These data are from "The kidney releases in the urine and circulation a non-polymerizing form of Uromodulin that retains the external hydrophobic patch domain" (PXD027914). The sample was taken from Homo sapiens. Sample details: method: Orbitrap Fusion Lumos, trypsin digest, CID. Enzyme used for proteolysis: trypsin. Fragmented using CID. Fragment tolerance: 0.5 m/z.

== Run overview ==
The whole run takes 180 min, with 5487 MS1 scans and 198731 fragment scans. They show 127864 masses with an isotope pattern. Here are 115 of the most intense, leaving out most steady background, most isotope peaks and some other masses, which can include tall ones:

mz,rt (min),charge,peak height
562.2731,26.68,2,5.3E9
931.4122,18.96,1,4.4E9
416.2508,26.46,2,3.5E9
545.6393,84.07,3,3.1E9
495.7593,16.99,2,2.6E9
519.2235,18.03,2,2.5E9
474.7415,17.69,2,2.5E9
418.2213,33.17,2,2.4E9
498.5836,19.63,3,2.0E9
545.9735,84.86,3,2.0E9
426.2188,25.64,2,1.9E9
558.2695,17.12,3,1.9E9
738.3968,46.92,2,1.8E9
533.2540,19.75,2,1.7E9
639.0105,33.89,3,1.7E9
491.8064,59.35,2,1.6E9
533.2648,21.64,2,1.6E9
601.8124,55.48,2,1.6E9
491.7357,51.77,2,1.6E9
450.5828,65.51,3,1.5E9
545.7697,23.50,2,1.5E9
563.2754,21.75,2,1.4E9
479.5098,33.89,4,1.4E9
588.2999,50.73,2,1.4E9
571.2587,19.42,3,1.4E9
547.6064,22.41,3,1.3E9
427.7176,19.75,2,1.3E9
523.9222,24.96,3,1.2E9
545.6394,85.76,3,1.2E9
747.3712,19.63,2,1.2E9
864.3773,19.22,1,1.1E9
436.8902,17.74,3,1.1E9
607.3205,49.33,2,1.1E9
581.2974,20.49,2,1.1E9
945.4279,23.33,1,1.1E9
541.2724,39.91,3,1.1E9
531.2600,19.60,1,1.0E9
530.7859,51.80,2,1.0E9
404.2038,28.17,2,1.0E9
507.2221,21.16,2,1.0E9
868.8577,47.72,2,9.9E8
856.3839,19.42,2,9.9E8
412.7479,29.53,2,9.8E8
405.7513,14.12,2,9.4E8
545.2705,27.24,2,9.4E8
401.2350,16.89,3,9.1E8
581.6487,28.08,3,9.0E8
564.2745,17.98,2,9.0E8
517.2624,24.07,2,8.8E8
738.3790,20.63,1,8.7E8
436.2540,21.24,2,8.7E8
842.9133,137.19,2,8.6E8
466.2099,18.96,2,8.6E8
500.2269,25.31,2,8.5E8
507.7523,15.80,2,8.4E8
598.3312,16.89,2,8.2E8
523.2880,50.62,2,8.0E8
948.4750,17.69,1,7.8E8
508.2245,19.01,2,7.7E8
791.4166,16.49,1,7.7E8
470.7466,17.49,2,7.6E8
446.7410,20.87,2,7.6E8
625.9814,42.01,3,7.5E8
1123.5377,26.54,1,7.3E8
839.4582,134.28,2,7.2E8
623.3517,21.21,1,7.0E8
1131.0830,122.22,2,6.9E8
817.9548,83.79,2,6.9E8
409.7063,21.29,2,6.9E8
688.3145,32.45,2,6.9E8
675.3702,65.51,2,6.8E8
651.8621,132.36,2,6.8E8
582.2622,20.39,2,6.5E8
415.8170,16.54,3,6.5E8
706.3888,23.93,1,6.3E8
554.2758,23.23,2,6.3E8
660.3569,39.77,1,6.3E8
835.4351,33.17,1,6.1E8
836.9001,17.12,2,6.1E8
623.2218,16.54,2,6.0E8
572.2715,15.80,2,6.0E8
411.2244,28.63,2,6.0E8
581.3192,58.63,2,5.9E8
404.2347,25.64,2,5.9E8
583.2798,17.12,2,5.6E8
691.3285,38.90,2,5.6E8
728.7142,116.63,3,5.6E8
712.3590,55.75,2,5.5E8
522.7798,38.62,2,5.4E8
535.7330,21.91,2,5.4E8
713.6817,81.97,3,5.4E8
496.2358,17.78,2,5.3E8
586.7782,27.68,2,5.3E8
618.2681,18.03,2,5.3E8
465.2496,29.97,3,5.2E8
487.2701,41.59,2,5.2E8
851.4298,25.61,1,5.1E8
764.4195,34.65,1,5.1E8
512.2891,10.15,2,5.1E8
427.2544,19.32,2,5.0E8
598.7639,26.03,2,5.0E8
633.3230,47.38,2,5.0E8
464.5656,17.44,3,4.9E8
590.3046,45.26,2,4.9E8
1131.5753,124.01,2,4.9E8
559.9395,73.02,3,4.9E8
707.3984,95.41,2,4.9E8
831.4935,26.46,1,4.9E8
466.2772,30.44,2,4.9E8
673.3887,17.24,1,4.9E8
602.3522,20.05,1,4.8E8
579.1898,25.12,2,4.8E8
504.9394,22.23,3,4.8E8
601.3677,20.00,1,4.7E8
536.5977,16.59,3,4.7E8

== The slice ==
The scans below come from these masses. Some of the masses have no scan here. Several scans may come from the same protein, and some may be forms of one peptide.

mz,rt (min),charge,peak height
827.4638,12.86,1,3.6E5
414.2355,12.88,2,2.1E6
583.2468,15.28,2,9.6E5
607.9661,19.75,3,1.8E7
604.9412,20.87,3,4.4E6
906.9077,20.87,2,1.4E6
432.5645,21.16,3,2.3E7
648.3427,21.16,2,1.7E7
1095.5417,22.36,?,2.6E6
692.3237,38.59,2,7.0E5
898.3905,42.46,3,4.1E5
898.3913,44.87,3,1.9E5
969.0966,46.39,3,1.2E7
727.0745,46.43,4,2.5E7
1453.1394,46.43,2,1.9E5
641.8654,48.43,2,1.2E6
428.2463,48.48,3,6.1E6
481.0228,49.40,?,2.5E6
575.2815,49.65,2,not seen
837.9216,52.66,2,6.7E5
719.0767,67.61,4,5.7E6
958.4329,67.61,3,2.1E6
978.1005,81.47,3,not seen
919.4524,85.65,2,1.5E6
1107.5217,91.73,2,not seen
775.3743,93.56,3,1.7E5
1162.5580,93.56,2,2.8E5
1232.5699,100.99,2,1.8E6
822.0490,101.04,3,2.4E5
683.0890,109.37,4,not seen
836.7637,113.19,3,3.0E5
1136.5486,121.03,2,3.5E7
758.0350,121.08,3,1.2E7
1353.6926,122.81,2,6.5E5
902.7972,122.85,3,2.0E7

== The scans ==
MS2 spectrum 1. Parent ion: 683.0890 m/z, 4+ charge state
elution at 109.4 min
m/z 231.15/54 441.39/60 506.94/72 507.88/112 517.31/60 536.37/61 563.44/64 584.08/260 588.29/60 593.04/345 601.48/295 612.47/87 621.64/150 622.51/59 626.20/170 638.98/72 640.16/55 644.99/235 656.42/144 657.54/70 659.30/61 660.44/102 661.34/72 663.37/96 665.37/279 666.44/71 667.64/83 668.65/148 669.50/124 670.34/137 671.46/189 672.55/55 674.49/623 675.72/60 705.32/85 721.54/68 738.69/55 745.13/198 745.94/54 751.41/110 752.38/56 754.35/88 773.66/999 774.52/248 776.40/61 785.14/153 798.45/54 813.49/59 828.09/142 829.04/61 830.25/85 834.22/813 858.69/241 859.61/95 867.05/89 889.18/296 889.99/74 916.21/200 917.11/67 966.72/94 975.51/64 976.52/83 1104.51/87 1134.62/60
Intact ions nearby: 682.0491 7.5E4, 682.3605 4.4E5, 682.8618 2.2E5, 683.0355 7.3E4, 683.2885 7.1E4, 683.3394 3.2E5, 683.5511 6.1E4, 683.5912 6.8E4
First choice: WRDPDQTDGLGLSYLSSHIANVER
Estimated confidence: 0.99
From: Gelsolin (GSN, P06396)
Marked peaks: [(506.94, "y9++"), (507.88, "b8++"), (517.31, "y4"), (536.37, "b9++"), (563.44, "y10++"), (588.29, "y5"), (593.04, "b10++"), (621.64, "b11++"), (644.99, "y11++ or y18+++"), (670.34, "b5"), (721.54, "b13++"), (745.13, "y13++"), (773.66, "y14++"), (798.45, "b6"), (830.25, "y15++"), (858.69, "y16++"), (916.21, "y17++"), (966.72, "y18++")]

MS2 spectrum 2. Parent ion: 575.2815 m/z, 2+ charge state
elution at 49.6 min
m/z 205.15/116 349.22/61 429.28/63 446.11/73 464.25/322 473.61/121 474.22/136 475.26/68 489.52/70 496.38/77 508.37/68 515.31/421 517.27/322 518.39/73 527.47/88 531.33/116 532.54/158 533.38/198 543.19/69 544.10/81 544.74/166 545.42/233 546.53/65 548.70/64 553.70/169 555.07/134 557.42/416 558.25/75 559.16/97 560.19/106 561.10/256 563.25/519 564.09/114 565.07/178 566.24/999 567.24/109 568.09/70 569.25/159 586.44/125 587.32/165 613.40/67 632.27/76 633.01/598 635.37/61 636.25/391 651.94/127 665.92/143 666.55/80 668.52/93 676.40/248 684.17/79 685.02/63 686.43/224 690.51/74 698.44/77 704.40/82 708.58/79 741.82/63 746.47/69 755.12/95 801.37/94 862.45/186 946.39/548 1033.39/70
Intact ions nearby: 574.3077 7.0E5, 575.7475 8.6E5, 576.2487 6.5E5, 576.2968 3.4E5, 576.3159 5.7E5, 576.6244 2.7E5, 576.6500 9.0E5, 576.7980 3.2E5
First choice: GTEWLVN(deam)SSR
Estimated confidence: 0.99
From: Contactin-1 (CNTN1, Q12860)
Marked peaks: [(349.22, "y3"), (464.25, "y4"), (474.22, "b4"), (496.38, "y8++"), (563.25, "y5"), (564.09, "y5 isotope"), (566.24, "precursor-H2O++"), (569.25, "b5-H2O"), (587.32, "b5"), (676.40, "y6"), (686.43, "b6"), (801.37, "b7"), (862.45, "y7")]

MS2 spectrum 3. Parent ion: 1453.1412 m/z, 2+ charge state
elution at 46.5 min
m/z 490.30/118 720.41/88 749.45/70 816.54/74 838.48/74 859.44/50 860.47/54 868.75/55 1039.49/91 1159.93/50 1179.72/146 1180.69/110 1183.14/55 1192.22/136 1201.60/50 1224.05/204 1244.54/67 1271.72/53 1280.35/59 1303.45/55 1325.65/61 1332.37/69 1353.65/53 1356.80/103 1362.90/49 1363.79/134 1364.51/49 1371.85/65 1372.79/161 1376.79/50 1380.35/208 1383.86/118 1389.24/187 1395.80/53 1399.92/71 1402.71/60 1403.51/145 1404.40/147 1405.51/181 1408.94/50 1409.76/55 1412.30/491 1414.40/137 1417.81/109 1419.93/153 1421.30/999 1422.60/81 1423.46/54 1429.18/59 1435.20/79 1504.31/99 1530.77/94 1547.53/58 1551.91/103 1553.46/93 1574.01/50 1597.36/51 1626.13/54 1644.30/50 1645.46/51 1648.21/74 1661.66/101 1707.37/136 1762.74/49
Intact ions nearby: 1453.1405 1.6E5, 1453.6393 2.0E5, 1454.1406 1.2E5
First choice: VPFDAATLHTSTAM(ox)AAQHGM(ox)DDDGTGQK
Estimated confidence: 0.90
From: Gelsolin (GSN, P06396)
Marked peaks: [(490.30, "y5"), (720.41, "y7"), (1039.49, "y10"), (1179.72, "y23-H2O++"), (1224.05, "y24++"), (1380.35, "b27++"), (1403.51, "y27++"), (1530.77, "b15")]

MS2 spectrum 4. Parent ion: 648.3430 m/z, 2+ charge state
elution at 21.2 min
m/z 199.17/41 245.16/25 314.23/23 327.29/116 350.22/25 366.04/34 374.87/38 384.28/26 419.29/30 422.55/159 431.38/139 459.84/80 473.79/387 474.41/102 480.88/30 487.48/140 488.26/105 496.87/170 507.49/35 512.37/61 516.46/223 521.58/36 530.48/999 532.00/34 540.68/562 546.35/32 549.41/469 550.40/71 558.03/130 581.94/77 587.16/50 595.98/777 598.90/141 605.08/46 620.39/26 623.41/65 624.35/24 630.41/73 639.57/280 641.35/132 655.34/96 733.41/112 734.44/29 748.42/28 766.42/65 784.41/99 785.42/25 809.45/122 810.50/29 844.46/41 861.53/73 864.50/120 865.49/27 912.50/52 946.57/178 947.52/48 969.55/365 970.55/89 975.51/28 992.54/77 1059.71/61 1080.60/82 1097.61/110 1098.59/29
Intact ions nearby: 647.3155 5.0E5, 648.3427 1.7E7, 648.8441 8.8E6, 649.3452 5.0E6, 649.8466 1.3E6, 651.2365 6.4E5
First choice: VVQGKEPAHLMS
Estimated confidence: 0.99
From: Gelsolin (GSN, P06396)
Marked peaks: [(199.17, "b2"), (327.29, "b3"), (350.22, "y3"), (384.28, "b4"), (473.79, "b9++"), (487.48, "y4"), (512.37, "b5"), (530.48, "b10++"), (549.41, "y10++"), (595.98, "b11++"), (598.90, "y11++"), (623.41, "b6-H2O"), (639.57, "precursor-H2O++"), (641.35, "b6"), (655.34, "y6"), (766.42, "y7-H2O"), (784.41, "y7"), (785.42, "y7 isotope"), (809.45, "b8"), (810.50, "b8 isotope"), (912.50, "y8"), (946.57, "b9"), (947.52, "b9 isotope"), (969.55, "y9"), (970.55, "y9 isotope"), (1059.71, "b10"), (1080.60, "y10-NH3"), (1097.61, "y10"), (1098.59, "y10 isotope")]

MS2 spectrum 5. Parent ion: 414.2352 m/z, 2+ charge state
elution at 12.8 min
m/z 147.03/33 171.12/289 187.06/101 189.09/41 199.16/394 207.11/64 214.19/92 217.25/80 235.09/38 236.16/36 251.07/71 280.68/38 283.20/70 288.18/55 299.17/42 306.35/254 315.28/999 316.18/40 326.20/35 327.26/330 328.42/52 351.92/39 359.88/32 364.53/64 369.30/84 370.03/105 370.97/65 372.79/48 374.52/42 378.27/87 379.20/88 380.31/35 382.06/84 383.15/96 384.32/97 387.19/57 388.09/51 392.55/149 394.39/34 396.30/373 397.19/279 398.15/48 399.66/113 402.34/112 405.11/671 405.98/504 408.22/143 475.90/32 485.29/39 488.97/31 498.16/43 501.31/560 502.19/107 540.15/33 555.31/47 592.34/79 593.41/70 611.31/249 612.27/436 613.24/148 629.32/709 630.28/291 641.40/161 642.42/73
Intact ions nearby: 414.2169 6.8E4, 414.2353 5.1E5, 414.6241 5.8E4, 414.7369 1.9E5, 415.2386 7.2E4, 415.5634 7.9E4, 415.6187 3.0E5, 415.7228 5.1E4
Against scan 4, the neutral mass is about 468.22 Da lighter. Recurring here: that scan's b2, b3, b4 and b6. Moved by the same mass, divided by the ion's charge: scan 4's y6 to 187.06 (y2 here), y7 to 316.18 (y3 here), y9 to 501.31 (y5 here), y10 to 629.32 (y6 here), y10++ to 315.28 (y6++ here).
First choice: VVQGKEPA
Estimated confidence: 0.99
From: Gelsolin (GSN, P06396)
Marked peaks: [(171.12, "a2"), (187.06, "y2"), (199.16, "b2"), (315.28, "y6++"), (316.18, "y3"), (327.26, "b3"), (384.32, "b4"), (405.11, "precursor-H2O++"), (501.31, "y5"), (502.19, "y5 isotope"), (611.31, "y6-H2O"), (629.32, "y6"), (630.28, "y6 isotope"), (641.40, "b6"), (642.42, "b6 isotope")]

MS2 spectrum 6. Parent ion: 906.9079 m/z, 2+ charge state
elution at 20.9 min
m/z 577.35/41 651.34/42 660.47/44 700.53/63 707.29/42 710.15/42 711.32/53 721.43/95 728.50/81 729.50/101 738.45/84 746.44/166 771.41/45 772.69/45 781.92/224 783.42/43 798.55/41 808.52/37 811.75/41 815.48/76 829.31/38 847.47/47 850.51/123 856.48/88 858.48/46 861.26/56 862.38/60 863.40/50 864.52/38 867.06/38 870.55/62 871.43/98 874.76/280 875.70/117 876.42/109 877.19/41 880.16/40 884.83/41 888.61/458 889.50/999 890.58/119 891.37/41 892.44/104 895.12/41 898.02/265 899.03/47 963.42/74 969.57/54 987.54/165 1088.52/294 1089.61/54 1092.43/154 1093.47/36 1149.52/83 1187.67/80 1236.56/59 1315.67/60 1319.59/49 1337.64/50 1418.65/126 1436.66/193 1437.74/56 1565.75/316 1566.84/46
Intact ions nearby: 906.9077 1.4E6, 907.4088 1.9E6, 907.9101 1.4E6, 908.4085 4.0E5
First choice: SYSC(cam)QVTHEGSTVEKT
Estimated confidence: 0.99
From: Immunoglobulin lambda-1 light chain (P0DOX8) (or a close relative)
Marked peaks: [(577.35, "y5"), (707.29, "b6-H2O"), (721.43, "y7"), (729.50, "y13-H2O++"), (738.45, "y13++"), (781.92, "y14++"), (798.55, "a7"), (808.52, "b7-H2O"), (850.51, "y8"), (898.02, "precursor-H2O++"), (963.42, "b8"), (969.57, "y9-H2O"), (987.54, "y9"), (1088.52, "y10"), (1089.61, "y10 isotope"), (1092.43, "b9"), (1093.47, "b9 isotope"), (1149.52, "b10"), (1187.67, "y11"), (1236.56, "b11"), (1315.67, "y12"), (1319.59, "b12-H2O"), (1337.64, "b12"), (1418.65, "b13-H2O"), (1436.66, "b13"), (1437.74, "b13 isotope"), (1565.75, "b14"), (1566.84, "b14 isotope")]

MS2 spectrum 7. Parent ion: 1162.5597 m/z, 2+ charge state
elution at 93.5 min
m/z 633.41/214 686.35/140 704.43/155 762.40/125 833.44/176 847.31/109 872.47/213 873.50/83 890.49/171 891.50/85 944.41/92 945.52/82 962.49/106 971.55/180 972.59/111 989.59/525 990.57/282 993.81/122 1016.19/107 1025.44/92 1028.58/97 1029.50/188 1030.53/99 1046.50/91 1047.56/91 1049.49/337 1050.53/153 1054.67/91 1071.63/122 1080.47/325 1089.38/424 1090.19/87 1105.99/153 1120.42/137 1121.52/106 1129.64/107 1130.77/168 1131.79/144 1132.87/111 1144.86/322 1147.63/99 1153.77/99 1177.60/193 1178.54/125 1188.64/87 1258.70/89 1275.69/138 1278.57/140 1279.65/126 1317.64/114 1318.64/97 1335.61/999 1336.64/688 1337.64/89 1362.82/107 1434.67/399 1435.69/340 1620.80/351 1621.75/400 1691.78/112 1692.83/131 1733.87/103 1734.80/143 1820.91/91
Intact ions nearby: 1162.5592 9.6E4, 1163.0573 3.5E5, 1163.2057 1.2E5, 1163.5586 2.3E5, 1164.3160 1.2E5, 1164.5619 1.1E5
First choice: TPSAAYLWVGTGASEAEKTGAQE
Estimated confidence: 0.99
From: Gelsolin (GSN, P06396)
Marked peaks: [(633.41, "y6"), (686.35, "b7-H2O"), (704.43, "b7"), (762.40, "y7"), (833.44, "y8"), (872.47, "b8-H2O"), (873.50, "b8-H2O isotope"), (890.49, "b8"), (891.50, "b8 isotope"), (962.49, "y9"), (971.55, "b9-H2O"), (972.59, "b9-H2O isotope"), (989.59, "b9"), (990.57, "b9 isotope"), (1028.58, "b10-H2O"), (1046.50, "b10"), (1049.49, "y10"), (1050.53, "y10 isotope"), (1089.38, "b22++"), (1120.42, "y11"), (1121.52, "y11 isotope"), (1129.64, "b11-H2O"), (1147.63, "b11"), (1153.77, "precursor-H2O++"), (1177.60, "y12"), (1178.54, "y12 isotope"), (1275.69, "b13"), (1278.57, "y13"), (1279.65, "y13 isotope"), (1317.64, "y14-H2O"), (1335.61, "y14"), (1336.64, "y14 isotope"), (1362.82, "b14"), (1434.67, "y15"), (1435.69, "y15 isotope"), (1620.80, "y16"), (1621.75, "y16 isotope"), (1691.78, "b17"), (1692.83, "b17 isotope"), (1733.87, "y17")]

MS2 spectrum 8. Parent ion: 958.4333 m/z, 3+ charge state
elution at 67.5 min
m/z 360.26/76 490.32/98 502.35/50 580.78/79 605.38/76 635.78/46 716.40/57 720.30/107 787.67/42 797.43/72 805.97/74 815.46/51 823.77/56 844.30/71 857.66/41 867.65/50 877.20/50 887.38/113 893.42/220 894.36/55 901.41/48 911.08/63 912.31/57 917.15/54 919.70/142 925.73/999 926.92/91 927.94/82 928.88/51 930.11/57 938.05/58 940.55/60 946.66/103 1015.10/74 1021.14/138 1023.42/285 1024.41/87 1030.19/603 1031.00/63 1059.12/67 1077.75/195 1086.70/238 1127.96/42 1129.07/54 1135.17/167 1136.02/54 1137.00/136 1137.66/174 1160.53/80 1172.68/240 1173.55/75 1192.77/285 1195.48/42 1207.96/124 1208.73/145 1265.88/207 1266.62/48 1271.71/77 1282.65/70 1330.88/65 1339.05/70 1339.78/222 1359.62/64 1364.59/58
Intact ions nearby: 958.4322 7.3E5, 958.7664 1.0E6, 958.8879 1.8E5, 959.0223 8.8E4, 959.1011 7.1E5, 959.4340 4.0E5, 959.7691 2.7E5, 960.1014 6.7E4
Compared with scan 3, this peptide measures about 31.99 Da lighter. Shared peaks include that scan's y5 and y7. Shifted by that mass, divided by the ion's charge: scan 3's y24++ to 1207.96.
First choice: VPFDAATLHTSTAMAAQHGMDDDGTGQK
Estimated confidence: 0.99
From: Gelsolin (GSN, P06396)
Marked peaks: [(490.32, "y5"), (580.78, "y11++"), (605.38, "y6"), (720.30, "y7"), (797.43, "b8-H2O"), (815.46, "b8"), (857.66, "b17++"), (867.65, "y17++"), (893.42, "y26+++"), (911.08, "y18++"), (925.73, "y27+++ or b18++"), (1021.14, "y20-H2O++"), (1023.42, "y10"), (1024.41, "y10 isotope"), (1030.19, "y20++"), (1077.75, "b21++ or y21-H2O++"), (1086.70, "y21++"), (1135.17, "b22++"), (1137.00, "y22++"), (1160.53, "y11"), (1172.68, "y23++"), (1192.77, "b23++"), (1207.96, "y24++"), (1265.88, "y25++"), (1339.05, "y26++"), (1359.62, "y13")]

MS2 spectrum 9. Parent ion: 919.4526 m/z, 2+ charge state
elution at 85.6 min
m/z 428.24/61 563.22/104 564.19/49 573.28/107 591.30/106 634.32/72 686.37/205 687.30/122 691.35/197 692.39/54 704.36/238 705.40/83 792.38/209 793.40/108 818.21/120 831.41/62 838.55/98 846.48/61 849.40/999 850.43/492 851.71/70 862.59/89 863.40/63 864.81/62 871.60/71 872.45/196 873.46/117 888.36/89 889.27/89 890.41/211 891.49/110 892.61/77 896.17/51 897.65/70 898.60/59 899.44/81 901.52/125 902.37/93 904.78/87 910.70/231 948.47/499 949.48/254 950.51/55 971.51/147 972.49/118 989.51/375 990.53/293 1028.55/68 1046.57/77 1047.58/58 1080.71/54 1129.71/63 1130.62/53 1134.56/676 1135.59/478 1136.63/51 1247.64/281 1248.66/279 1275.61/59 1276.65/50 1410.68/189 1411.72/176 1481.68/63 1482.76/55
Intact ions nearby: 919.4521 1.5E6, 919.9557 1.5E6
Compared with scan 7, this peptide measures about 486.21 Da lighter. The peaks in common include scan 7's b7, b8, b9, b10 and b13. Moved by the same mass: that scan's y10 to 563.22 (y5 here), y11 to 634.32 (y6 here), y12 to 691.35 (y7 here), y13 to 792.38 (y8 here), y14 to 849.40 (y9 here).
First choice: TPSAAYLWVGTGASEAEK
Estimated confidence: 0.99
From: Gelsolin (GSN, P06396)
Marked peaks: [(428.24, "b5"), (563.22, "y5"), (564.19, "y5 isotope"), (573.28, "b6-H2O"), (591.30, "b6"), (634.32, "y6"), (686.37, "b7-H2O"), (691.35, "y7"), (692.39, "y7 isotope"), (704.36, "b7"), (705.40, "b7 isotope"), (792.38, "y8"), (793.40, "y8 isotope"), (831.41, "y9-H2O"), (849.40, "y9"), (850.43, "y9 isotope"), (872.45, "b8-H2O"), (873.46, "b8-H2O isotope"), (890.41, "b8"), (891.49, "b8 isotope"), (910.70, "precursor-H2O++"), (948.47, "y10"), (949.48, "y10 isotope"), (971.51, "b9-H2O"), (989.51, "b9"), (990.53, "b9 isotope"), (1028.55, "b10-H2O"), (1046.57, "b10"), (1047.58, "b10 isotope"), (1129.71, "b11-H2O"), (1130.62, "b11-H2O isotope"), (1134.56, "y11"), (1135.59, "y11 isotope"), (1247.64, "y12"), (1275.61, "b13"), (1276.65, "b13 isotope"), (1410.68, "y13"), (1411.72, "y13 isotope"), (1481.68, "y14"), (1482.76, "y14 isotope")]

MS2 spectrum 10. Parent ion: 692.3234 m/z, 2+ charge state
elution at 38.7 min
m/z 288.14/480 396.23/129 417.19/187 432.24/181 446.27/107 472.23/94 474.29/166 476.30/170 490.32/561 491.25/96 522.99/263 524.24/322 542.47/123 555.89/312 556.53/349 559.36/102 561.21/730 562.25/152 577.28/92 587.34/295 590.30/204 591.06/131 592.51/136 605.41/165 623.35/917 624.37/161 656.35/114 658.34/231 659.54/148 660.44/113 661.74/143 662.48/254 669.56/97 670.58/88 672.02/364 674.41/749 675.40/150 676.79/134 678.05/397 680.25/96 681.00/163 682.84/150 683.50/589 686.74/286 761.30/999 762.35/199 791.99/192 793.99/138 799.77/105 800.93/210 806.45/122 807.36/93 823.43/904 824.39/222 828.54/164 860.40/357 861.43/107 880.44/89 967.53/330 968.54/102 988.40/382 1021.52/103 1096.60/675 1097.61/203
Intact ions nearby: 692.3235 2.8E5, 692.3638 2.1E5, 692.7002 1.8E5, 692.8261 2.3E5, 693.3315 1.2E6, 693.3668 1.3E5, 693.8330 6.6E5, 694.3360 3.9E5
First choice: AQPVQVAEGSEPDG
Estimated confidence: 0.99
From: Gelsolin (GSN, P06396)
Marked peaks: [(288.14, "y3"), (396.23, "b4"), (417.19, "y4"), (524.24, "b5"), (561.21, "y6"), (562.25, "y6 isotope"), (605.41, "b6-H2O"), (623.35, "b6"), (624.37, "b6 isotope"), (683.50, "precursor-H2O++"), (761.30, "y8"), (762.35, "y8 isotope"), (806.45, "b8-NH3"), (823.43, "b8"), (824.39, "b8 isotope"), (860.40, "y9"), (861.43, "y9 isotope"), (880.44, "b9"), (967.53, "b10"), (968.54, "b10 isotope"), (988.40, "y10"), (1096.60, "b11"), (1097.61, "b11 isotope")]

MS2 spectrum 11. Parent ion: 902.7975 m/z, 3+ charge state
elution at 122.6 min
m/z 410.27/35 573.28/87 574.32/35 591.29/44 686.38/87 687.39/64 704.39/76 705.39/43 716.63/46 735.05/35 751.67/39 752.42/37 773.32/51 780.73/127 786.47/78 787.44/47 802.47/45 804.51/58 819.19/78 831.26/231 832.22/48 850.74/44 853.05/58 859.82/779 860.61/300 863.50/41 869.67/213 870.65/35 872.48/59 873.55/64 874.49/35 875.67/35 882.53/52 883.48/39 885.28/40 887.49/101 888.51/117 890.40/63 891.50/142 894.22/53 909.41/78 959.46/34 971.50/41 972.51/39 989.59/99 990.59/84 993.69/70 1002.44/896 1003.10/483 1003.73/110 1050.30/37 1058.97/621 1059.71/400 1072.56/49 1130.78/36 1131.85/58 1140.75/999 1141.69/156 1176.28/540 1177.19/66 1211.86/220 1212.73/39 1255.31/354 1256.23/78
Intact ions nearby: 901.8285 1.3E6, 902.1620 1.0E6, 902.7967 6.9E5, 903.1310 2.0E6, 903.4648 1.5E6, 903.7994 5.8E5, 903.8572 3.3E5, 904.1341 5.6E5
Compared with scan 9, this peptide measures about 868.48 Da heavier. The peaks in common include scan 9's b6, b7 and b8.
First choice: TPSAAYLWVGTGASEAEKTGAQELLR
Estimated confidence: 0.90
From: Gelsolin (GSN, P06396)
Marked peaks: [(410.27, "b5-H2O"), (591.29, "b6"), (686.38, "b7-H2O"), (704.39, "b7"), (705.39, "b7 isotope"), (716.63, "y13++"), (780.73, "y15++"), (786.47, "y7"), (787.44, "y7 isotope"), (831.26, "y16++"), (859.82, "y17++"), (872.48, "b8-H2O"), (887.49, "y8"), (890.40, "b8"), (971.50, "b9-H2O"), (989.59, "b9 or b20++"), (1002.44, "y19++"), (1058.97, "y20++")]

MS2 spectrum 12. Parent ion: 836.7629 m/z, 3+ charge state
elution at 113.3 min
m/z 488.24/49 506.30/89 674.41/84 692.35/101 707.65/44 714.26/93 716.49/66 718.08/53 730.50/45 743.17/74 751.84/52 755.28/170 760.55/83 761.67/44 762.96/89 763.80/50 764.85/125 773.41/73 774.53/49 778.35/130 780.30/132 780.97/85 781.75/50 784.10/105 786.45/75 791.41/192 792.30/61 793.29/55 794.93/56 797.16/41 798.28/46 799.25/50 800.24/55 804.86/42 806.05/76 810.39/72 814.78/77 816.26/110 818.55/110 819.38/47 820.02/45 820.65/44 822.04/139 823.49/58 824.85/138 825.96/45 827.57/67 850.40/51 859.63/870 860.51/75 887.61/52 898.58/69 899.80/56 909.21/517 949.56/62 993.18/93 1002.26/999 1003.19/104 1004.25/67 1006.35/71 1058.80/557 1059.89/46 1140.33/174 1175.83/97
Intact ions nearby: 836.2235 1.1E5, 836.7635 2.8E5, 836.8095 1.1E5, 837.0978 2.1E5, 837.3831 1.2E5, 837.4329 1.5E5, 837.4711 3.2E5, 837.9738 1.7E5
Relative to scan 11, the neutral mass is about 198.10 Da lighter. Shared peaks include scan 11's y7, y8, y13++, y15++, y17++, y19++ and y20++. Moved by the same mass: that scan's b7 to 506.30 (b5 here), b8 to 692.35 (b6 here).
First choice: SAAYLWVGTGASEAEKTGAQELLR
Estimated confidence: 0.90
From: Gelsolin (GSN, P06396)
Marked peaks: [(488.24, "b5-H2O"), (506.30, "b5"), (692.35, "b6"), (716.49, "y13++"), (760.55, "y21+++"), (773.41, "b7-H2O"), (780.30, "y15++"), (784.10, "y22+++"), (786.45, "y7"), (791.41, "b7"), (792.30, "b7 isotope"), (822.04, "y16-H2O++"), (859.63, "y17++"), (887.61, "y8"), (909.21, "y18++"), (949.56, "b9"), (993.18, "y19-H2O++"), (1002.26, "y19++"), (1058.80, "y20++"), (1140.33, "y21++"), (1175.83, "y22++")]

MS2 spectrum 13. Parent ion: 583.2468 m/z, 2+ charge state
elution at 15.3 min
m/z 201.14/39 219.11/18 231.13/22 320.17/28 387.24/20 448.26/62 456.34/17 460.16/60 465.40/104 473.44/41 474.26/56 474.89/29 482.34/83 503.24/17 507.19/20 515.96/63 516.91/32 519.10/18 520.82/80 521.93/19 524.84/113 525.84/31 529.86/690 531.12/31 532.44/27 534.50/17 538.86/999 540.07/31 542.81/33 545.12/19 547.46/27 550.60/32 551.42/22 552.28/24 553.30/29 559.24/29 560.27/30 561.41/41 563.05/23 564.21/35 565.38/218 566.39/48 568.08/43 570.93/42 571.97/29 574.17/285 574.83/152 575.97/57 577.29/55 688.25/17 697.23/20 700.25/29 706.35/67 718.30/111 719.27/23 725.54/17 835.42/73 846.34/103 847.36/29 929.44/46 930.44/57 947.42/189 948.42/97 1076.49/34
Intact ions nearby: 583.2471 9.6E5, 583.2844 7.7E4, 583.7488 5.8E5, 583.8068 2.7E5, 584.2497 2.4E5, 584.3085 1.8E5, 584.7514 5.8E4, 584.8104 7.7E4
First choice: DSQEEEKTEA
Estimated confidence: 0.99
From: Gelsolin (GSN, P06396)
Marked peaks: [(201.14, "y2-H2O"), (219.11, "y2"), (320.17, "y3"), (448.26, "y4"), (460.16, "b4"), (465.40, "b8-H2O++"), (482.34, "y8++"), (529.86, "b9-H2O++"), (538.86, "b9++"), (559.24, "y5-H2O"), (560.27, "y5-NH3"), (574.17, "precursor-H2O++"), (577.29, "y5"), (700.25, "b6-H2O"), (706.35, "y6"), (718.30, "b6"), (719.27, "b6 isotope"), (835.42, "y7"), (846.34, "b7"), (847.36, "b7 isotope"), (929.44, "b8-H2O"), (930.44, "b8-NH3"), (947.42, "b8"), (948.42, "b8 isotope"), (1076.49, "b9")]

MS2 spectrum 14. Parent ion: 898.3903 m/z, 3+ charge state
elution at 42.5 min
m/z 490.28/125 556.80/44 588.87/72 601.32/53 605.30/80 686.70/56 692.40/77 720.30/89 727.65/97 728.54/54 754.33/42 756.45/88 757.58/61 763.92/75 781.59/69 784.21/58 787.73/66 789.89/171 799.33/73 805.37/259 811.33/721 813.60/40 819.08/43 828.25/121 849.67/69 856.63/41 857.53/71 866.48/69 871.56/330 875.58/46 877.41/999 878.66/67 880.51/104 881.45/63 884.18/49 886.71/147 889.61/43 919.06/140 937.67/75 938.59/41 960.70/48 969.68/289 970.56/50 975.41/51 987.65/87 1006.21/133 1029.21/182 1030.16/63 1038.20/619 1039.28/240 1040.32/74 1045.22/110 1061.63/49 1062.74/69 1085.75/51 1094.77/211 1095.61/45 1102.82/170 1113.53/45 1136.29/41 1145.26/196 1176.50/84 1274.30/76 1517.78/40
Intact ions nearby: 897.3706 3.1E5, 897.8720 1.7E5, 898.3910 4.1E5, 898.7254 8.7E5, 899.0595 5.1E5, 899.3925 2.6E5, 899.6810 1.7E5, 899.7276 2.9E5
Against scan 8, the neutral mass is about 180.13 Da lighter. Shared peaks include scan 8's y5, y6 and y7. Moved by the same mass, divided by the ion's charge: scan 8's b22++ to 1045.22 (b20++ here), b23++ to 1102.82 (b21++ here).
First choice: FDAATLHTSTAMAAQHGM(ox)DDDGTGQK
Estimated confidence: 0.99
From: Gelsolin (GSN, P06396)
Marked peaks: [(490.28, "y5"), (588.87, "y11++"), (601.32, "b6-H2O"), (605.30, "y6"), (720.30, "y7"), (756.45, "b7"), (805.37, "y24-H2O+++ or y24-NH3+++"), (811.33, "y24+++"), (828.25, "b16++"), (856.63, "b17++"), (857.53, "b8"), (875.58, "y17++"), (919.06, "y18++"), (969.68, "y19++"), (987.65, "b19++"), (1038.20, "y20++"), (1045.22, "b20++"), (1094.77, "y21++"), (1102.82, "b21++"), (1145.26, "y22++"), (1176.50, "y11"), (1517.78, "b15")]

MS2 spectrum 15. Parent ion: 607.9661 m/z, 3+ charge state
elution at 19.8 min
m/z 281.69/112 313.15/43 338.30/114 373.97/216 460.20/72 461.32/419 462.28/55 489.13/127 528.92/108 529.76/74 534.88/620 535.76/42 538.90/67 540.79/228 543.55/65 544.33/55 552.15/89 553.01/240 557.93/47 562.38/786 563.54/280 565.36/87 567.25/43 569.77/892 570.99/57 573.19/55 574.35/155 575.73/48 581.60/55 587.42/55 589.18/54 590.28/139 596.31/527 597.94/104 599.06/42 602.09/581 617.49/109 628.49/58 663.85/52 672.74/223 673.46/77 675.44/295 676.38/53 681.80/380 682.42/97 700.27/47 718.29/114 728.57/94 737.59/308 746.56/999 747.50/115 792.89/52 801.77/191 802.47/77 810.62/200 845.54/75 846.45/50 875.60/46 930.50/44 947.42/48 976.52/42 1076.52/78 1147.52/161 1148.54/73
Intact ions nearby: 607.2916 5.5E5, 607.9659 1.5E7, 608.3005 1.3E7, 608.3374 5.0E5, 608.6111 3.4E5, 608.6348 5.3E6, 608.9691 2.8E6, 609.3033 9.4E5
Relative to scan 13, the neutral mass is about 656.40 Da heavier. Recurring here: scan 13's b4, b6, b8, b9 and b9++. Shifted by that mass, divided by the ion's charge: that scan's y2 to 875.60 (y8 here), y3 to 976.52 (y9 here), y8++ to 810.62 (y14++ here).
First choice: DSQEEEKTEALTSAKR
Estimated confidence: 0.99
From: Gelsolin (GSN, P06396)
Marked peaks: [(281.69, "y5++"), (313.15, "b3-H2O"), (338.30, "y6++"), (373.97, "y7++"), (460.20, "b4"), (461.32, "y4"), (462.28, "y4 isotope"), (489.13, "y9++"), (538.90, "b9++"), (540.79, "y14+++"), (553.01, "y10++"), (562.38, "y5"), (563.54, "y5 isotope"), (565.36, "b10-H2O++"), (569.77, "y15+++"), (574.35, "b10++"), (589.18, "b5"), (602.09, "precursor-H2O+++"), (617.49, "y11++"), (675.44, "y6"), (676.38, "y6 isotope"), (681.80, "y12++ or b12++"), (700.27, "b6-H2O"), (718.29, "b6"), (728.57, "y7-H2O"), (737.59, "y13-H2O++"), (746.56, "y7 or y13++"), (810.62, "y14++"), (875.60, "y8"), (947.42, "b8"), (976.52, "y9"), (1076.52, "b9"), (1147.52, "b10"), (1148.54, "b10 isotope")]

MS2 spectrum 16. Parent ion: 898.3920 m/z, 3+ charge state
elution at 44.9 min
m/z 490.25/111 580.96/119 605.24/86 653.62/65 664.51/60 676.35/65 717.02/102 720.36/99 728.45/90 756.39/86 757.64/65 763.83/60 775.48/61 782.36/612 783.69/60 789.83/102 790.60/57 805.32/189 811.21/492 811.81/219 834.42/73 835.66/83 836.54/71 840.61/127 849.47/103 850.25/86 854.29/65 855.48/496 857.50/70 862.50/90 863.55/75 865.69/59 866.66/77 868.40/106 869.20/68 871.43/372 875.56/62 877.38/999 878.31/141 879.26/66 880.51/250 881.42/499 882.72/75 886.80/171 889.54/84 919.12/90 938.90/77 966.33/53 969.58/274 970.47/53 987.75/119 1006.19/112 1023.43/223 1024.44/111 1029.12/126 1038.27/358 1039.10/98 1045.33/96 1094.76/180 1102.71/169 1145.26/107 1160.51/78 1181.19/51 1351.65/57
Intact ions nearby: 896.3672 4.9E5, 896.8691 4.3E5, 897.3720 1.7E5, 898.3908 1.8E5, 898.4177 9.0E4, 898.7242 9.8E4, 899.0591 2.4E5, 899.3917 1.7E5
The same precursor as scan 14, but 2 min later. A modification may sit on another residue here, which would move the fragments between the two sites. Recurring here: scan 14's y7, y17++, y18++, y19++, y20++, y21++, y22++ and y24+++.
First choice: FDAATLHTSTAM(ox)AAQHGMDDDGTGQK
Estimated confidence: 0.99
From: Gelsolin (GSN, P06396)
Marked peaks: [(490.25, "y5"), (580.96, "y11++"), (605.24, "y6"), (720.36, "y7"), (728.45, "a7"), (756.39, "b7"), (763.83, "y22+++"), (811.21, "y24+++"), (849.47, "y25+++"), (855.48, "b17-H2O++"), (857.50, "b8"), (875.56, "y17++"), (919.12, "y18++"), (966.33, "y9"), (969.58, "y19++"), (987.75, "b19++"), (1023.43, "y10"), (1024.44, "y10 isotope"), (1029.12, "y20-H2O++"), (1038.27, "y20++"), (1045.33, "b20++ or b10"), (1094.76, "y21++"), (1102.71, "b21++"), (1145.26, "y22++"), (1160.51, "y11")]

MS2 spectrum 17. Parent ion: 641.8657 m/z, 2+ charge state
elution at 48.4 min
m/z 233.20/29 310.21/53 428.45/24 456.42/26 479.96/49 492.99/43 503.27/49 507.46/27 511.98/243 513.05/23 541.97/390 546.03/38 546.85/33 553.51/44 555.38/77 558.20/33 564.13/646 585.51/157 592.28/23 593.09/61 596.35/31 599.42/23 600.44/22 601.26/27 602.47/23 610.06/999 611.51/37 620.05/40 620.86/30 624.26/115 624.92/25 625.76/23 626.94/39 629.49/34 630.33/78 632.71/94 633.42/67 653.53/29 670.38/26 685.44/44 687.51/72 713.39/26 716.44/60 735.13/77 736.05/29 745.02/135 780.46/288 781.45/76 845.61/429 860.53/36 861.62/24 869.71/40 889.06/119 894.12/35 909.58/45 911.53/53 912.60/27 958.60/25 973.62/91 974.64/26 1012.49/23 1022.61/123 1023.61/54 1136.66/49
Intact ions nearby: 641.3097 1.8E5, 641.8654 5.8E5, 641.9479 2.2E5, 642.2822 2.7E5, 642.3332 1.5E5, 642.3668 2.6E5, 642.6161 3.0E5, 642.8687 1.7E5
First choice: LFGGKPM(ox)IIYK
Estimated confidence: 0.98
From: Gelsolin (GSN, P06396)
Marked peaks: [(233.20, "a2"), (310.21, "y2"), (503.27, "b5"), (511.98, "y9++"), (585.51, "y10++"), (632.71, "precursor-H2O++"), (780.46, "y6"), (781.45, "y6 isotope"), (860.53, "b8"), (861.62, "b8 isotope"), (973.62, "b9"), (974.64, "b9 isotope"), (1022.61, "y9"), (1023.61, "y9 isotope"), (1136.66, "b10")]

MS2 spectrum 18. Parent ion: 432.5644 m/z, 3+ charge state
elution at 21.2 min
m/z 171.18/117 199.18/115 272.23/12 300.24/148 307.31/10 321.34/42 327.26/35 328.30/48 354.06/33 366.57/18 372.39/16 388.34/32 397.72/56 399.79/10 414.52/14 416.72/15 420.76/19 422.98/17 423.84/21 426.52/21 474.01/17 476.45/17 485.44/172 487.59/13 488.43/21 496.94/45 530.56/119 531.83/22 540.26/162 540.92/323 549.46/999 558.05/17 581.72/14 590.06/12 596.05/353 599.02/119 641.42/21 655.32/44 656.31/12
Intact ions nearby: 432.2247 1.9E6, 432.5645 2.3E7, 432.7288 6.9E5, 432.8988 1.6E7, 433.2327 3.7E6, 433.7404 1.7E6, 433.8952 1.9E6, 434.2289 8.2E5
The same neutral mass as scan 4, at another charge and at about the same time. The peaks in common include scan 4's b2, b3, b6, b10++, b11++, y6, y10++ and y11++.
First choice: VVQGKEPAHLMS
Estimated confidence: 0.99
From: Gelsolin (GSN, P06396)
Marked peaks: [(171.18, "a2"), (199.18, "b2"), (321.34, "b6++"), (327.26, "b3"), (328.30, "y6++"), (485.44, "y9++"), (530.56, "b10++"), (540.26, "y5-H2O or y10-H2O++"), (549.46, "y10++"), (596.05, "b11++"), (599.02, "y11++"), (641.42, "b6"), (655.32, "y6"), (656.31, "y6 isotope")]

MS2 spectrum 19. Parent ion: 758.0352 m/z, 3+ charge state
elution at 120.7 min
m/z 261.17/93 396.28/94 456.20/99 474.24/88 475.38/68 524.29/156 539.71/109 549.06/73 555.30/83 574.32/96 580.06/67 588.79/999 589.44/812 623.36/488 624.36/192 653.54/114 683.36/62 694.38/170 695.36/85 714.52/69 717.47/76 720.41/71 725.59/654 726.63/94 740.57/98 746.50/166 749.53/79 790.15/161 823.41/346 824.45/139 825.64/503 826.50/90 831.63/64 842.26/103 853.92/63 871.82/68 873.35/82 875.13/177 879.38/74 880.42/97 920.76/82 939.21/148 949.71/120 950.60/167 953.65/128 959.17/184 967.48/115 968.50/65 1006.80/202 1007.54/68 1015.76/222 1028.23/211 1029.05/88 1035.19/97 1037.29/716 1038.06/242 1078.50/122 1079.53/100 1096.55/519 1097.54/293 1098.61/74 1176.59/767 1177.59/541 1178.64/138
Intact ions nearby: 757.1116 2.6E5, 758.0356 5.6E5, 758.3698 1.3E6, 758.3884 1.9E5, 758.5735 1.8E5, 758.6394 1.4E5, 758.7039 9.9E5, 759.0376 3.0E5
Compared with scan 10, this peptide measures about 888.45 Da heavier. Recurring here: scan 10's b4, b5, b6, b8, b9, b10 and b11. Moved by the same mass: that scan's y3 to 1176.59 (y11 here).
First choice: AQPVQVAEGSEPDGFWEALGGK
Estimated confidence: 0.99
From: Gelsolin (GSN, P06396)
Marked peaks: [(261.17, "y3"), (396.28, "b4"), (524.29, "b5"), (549.06, "b11++"), (574.32, "y6"), (588.79, "y11++"), (623.36, "b6"), (624.36, "b6 isotope"), (653.54, "y12++"), (683.36, "b14++"), (694.38, "b7"), (695.36, "b7 isotope"), (725.59, "y14++"), (790.15, "y15++"), (823.41, "b8"), (824.45, "b8 isotope"), (825.64, "y16++"), (875.13, "y17++"), (880.42, "b9"), (939.21, "y18++"), (967.48, "b10"), (968.50, "b10 isotope"), (1006.80, "b19++"), (1035.19, "b20++"), (1037.29, "y20++"), (1078.50, "b11-H2O"), (1079.53, "y10"), (1096.55, "b11"), (1097.54, "b11 isotope"), (1176.59, "y11"), (1177.59, "y11 isotope")]

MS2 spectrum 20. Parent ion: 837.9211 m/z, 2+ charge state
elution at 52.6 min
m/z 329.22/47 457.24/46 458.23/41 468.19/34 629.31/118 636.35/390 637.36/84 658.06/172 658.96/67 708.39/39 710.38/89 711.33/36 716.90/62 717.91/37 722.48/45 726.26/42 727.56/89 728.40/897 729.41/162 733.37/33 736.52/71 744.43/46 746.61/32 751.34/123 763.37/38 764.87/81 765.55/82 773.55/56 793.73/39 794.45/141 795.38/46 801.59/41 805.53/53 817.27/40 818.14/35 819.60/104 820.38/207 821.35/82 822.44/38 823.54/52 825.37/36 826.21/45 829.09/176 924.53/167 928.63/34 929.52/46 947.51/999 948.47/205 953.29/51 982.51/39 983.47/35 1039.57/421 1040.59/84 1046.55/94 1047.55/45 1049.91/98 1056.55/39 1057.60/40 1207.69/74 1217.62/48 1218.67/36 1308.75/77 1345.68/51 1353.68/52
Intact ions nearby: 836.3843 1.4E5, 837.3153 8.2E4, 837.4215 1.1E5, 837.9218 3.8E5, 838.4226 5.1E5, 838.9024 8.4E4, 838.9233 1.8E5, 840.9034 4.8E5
First choice: IEGSNKVPVDPATYGQ
Estimated confidence: 0.99
From: Gelsolin (GSN, P06396)
Marked peaks: [(468.19, "y4"), (629.31, "b6"), (636.35, "y6"), (637.36, "y6 isotope"), (710.38, "b7-H2O"), (716.90, "y14++"), (727.56, "b14-H2O++"), (728.40, "b7"), (729.41, "b7 isotope"), (733.37, "y7-H2O"), (751.34, "y7"), (764.87, "b15++"), (825.37, "b8"), (829.09, "precursor-H2O++"), (924.53, "b9"), (929.52, "y9-H2O"), (947.51, "y9"), (948.47, "y9 isotope"), (1039.57, "b10"), (1040.59, "b10 isotope"), (1046.55, "y10"), (1047.55, "y10 isotope"), (1207.69, "b12"), (1308.75, "b13")]

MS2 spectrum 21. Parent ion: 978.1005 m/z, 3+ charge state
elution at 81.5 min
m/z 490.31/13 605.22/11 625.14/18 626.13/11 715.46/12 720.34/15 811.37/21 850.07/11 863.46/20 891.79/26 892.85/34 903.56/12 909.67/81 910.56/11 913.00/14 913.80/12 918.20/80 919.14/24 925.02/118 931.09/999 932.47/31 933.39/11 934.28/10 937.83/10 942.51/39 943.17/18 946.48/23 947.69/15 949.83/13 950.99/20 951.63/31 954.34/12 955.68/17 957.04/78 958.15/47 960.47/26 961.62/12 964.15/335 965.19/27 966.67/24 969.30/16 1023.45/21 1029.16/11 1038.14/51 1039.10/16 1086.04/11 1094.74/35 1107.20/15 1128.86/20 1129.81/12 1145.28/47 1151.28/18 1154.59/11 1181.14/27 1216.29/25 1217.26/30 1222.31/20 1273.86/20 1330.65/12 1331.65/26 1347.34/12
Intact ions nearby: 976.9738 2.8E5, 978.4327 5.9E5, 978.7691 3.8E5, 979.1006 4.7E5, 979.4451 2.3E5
Against scan 16, the neutral mass is about 239.13 Da heavier. Recurring here: that scan's y10, y20++, y21++ and y22++.
First choice: (carb)-VPFDAATLHTSTAM(ox)AAQHGMDDDGTGQK
Estimated confidence: 0.70
Other possibilities: (carb)-VPFDAATLHTSTAMAAQHGM(ox)DDDGTGQK [0.10]
Positional isomers that this scan does not fully resolve.
From: Gelsolin (GSN, P06396), if the peptide is right
Marked peaks for the leading candidate: [(909.67, "y18-H2O++"), (925.02, "y27-H2O+++"), (931.09, "y27+++"), (946.48, "b18-H2O++"), (960.47, "y19-H2O++"), (1023.45, "y10"), (1038.14, "y20++"), (1094.74, "y21++"), (1145.28, "y22++"), (1216.29, "y24++"), (1273.86, "y25++")]

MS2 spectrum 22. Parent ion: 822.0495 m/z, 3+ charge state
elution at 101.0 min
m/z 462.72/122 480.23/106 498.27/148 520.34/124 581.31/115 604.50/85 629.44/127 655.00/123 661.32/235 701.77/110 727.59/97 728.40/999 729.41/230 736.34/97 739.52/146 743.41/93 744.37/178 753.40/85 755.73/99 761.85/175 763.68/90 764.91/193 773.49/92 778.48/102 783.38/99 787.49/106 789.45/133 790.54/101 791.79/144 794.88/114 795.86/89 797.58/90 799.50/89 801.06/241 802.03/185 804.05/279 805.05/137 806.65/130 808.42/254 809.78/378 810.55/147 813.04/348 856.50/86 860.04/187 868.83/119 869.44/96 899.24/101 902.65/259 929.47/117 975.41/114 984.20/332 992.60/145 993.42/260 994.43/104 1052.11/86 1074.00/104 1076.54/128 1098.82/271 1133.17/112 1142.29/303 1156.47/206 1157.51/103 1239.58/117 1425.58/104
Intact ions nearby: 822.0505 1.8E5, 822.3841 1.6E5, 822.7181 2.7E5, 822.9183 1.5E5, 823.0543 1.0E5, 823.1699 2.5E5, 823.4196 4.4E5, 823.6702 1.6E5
Against scan 20, the neutral mass is about 789.30 Da heavier. Recurring here: scan 20's b6, b7 and b15++. Moved by the same mass: that scan's y6 to 1425.58 (y13 here).
First choice: IEGSNKVPVDPATYGQFYGGDSY
Estimated confidence: 0.99
From: Gelsolin (GSN, P06396)
Marked peaks: [(480.23, "y5-H2O"), (498.27, "y5"), (520.34, "b10++"), (604.50, "b12++"), (629.44, "b6"), (655.00, "b13++"), (661.32, "y6"), (727.59, "b14-H2O++"), (728.40, "b7"), (729.41, "b7 isotope"), (736.34, "b14++"), (764.91, "b15++"), (808.42, "y7 or b8-NH3"), (902.65, "b17++"), (984.20, "b18++"), (993.42, "y9"), (994.43, "y9 isotope"), (1098.82, "b21++"), (1133.17, "b22-H2O++"), (1142.29, "b22++"), (1156.47, "y10"), (1157.51, "y10 isotope"), (1425.58, "y13")]

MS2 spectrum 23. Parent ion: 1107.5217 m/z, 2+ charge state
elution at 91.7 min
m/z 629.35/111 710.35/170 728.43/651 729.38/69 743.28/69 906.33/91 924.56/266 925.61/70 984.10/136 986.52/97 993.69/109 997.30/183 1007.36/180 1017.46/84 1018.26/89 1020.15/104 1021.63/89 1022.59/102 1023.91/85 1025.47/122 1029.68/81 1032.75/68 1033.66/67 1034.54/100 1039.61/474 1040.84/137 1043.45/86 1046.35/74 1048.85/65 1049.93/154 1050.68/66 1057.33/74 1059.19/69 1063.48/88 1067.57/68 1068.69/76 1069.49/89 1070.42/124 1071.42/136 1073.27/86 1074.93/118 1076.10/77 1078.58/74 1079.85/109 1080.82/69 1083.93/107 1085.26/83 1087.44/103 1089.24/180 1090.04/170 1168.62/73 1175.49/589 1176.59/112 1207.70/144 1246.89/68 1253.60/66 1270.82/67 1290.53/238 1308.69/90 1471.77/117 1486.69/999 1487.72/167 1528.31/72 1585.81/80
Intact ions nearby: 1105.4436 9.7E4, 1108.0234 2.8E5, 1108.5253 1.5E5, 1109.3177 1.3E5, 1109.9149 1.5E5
Against scan 22, this peptide measures about 250.10 Da lighter. The peaks in common include that scan's b6, b7 and b18++. Moved by the same mass: scan 22's y9 to 743.28 (y7 here), y10 to 906.33 (y8 here), y13 to 1175.49 (y11 here).
First choice: IEGSNKVPVDPATYGQFYGGD
Estimated confidence: 0.99
From: Gelsolin (GSN, P06396)
Marked peaks: [(629.35, "b6"), (710.35, "b7-H2O"), (728.43, "b7"), (729.38, "b7 isotope"), (743.28, "y7"), (906.33, "y8"), (924.56, "b9"), (925.61, "b9 isotope"), (984.10, "b18++"), (986.52, "y19++"), (1007.36, "y9"), (1021.63, "b10-H2O"), (1022.59, "b10-NH3"), (1039.61, "b10"), (1078.58, "y10"), (1175.49, "y11"), (1176.59, "y11 isotope"), (1207.70, "b12"), (1290.53, "y12"), (1308.69, "b13"), (1471.77, "b14"), (1486.69, "y14"), (1487.72, "y14 isotope"), (1585.81, "y15")]

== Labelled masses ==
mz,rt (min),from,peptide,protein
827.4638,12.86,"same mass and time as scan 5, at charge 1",VVQGKEPA,GSN
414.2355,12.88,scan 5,VVQGKEPA,GSN
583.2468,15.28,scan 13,DSQEEEKTEA,GSN
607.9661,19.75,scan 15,DSQEEEKTEALTSAKR,GSN
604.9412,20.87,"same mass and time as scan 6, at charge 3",SYSC(cam)QVTHEGSTVEKT,Immunoglobulin lambda-1 light chain (P0DOX8) (or a close relative)
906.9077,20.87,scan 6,SYSC(cam)QVTHEGSTVEKT,Immunoglobulin lambda-1 light chain (P0DOX8) (or a close relative)
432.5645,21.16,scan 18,VVQGKEPAHLMS,GSN
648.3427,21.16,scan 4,VVQGKEPAHLMS,GSN
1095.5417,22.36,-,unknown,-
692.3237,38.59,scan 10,AQPVQVAEGSEPDG,GSN
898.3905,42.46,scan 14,FDAATLHTSTAMAAQHGM(ox)DDDGTGQK,GSN
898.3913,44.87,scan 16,FDAATLHTSTAM(ox)AAQHGMDDDGTGQK,GSN
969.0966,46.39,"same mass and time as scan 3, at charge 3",VPFDAATLHTSTAM(ox)AAQHGM(ox)DDDGTGQK,GSN
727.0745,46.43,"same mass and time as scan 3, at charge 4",VPFDAATLHTSTAM(ox)AAQHGM(ox)DDDGTGQK,GSN
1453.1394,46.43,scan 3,VPFDAATLHTSTAM(ox)AAQHGM(ox)DDDGTGQK,GSN
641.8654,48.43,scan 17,LFGGKPM(ox)IIYK,GSN
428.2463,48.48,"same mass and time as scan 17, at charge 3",LFGGKPM(ox)IIYK,GSN
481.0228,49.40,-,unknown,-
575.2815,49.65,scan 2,GTEWLVN(deam)SSR,CNTN1
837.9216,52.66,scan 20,IEGSNKVPVDPATYGQ,GSN
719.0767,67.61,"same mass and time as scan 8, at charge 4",VPFDAATLHTSTAMAAQHGMDDDGTGQK,GSN
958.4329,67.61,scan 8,VPFDAATLHTSTAMAAQHGMDDDGTGQK,GSN
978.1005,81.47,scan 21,(carb)-VPFDAATLHTSTAM(ox)AAQHGMDDDGTGQK (uncertain),"GSN, if the peptide is right"
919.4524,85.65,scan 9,TPSAAYLWVGTGASEAEK,GSN
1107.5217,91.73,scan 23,IEGSNKVPVDPATYGQFYGGD,GSN
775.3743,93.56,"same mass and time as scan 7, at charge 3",TPSAAYLWVGTGASEAEKTGAQE,GSN
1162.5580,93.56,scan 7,TPSAAYLWVGTGASEAEKTGAQE,GSN
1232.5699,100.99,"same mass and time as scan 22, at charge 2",IEGSNKVPVDPATYGQFYGGDSY,GSN
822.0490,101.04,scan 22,IEGSNKVPVDPATYGQFYGGDSY,GSN
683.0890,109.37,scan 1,WRDPDQTDGLGLSYLSSHIANVER,GSN
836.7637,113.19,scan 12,SAAYLWVGTGASEAEKTGAQELLR,GSN
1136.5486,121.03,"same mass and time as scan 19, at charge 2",AQPVQVAEGSEPDGFWEALGGK,GSN
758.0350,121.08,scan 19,AQPVQVAEGSEPDGFWEALGGK,GSN
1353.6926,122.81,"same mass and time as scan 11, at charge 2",TPSAAYLWVGTGASEAEKTGAQELLR,GSN
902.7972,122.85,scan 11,TPSAAYLWVGTGASEAEKTGAQELLR,GSN

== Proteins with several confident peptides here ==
- Scans 1, 3, 4, 5, 7, 8, 9, 10, 11, 12, 13, 14, 15, 16, 17, 18, 19, 20, 22 and 23: 17 peptides of Gelsolin (GSN, P06396). These scans cover residues 396-447, 452-474, 526-548, 598-623, 627-648 and 714-729 of its 782 residues. Scan 21 may belong here too.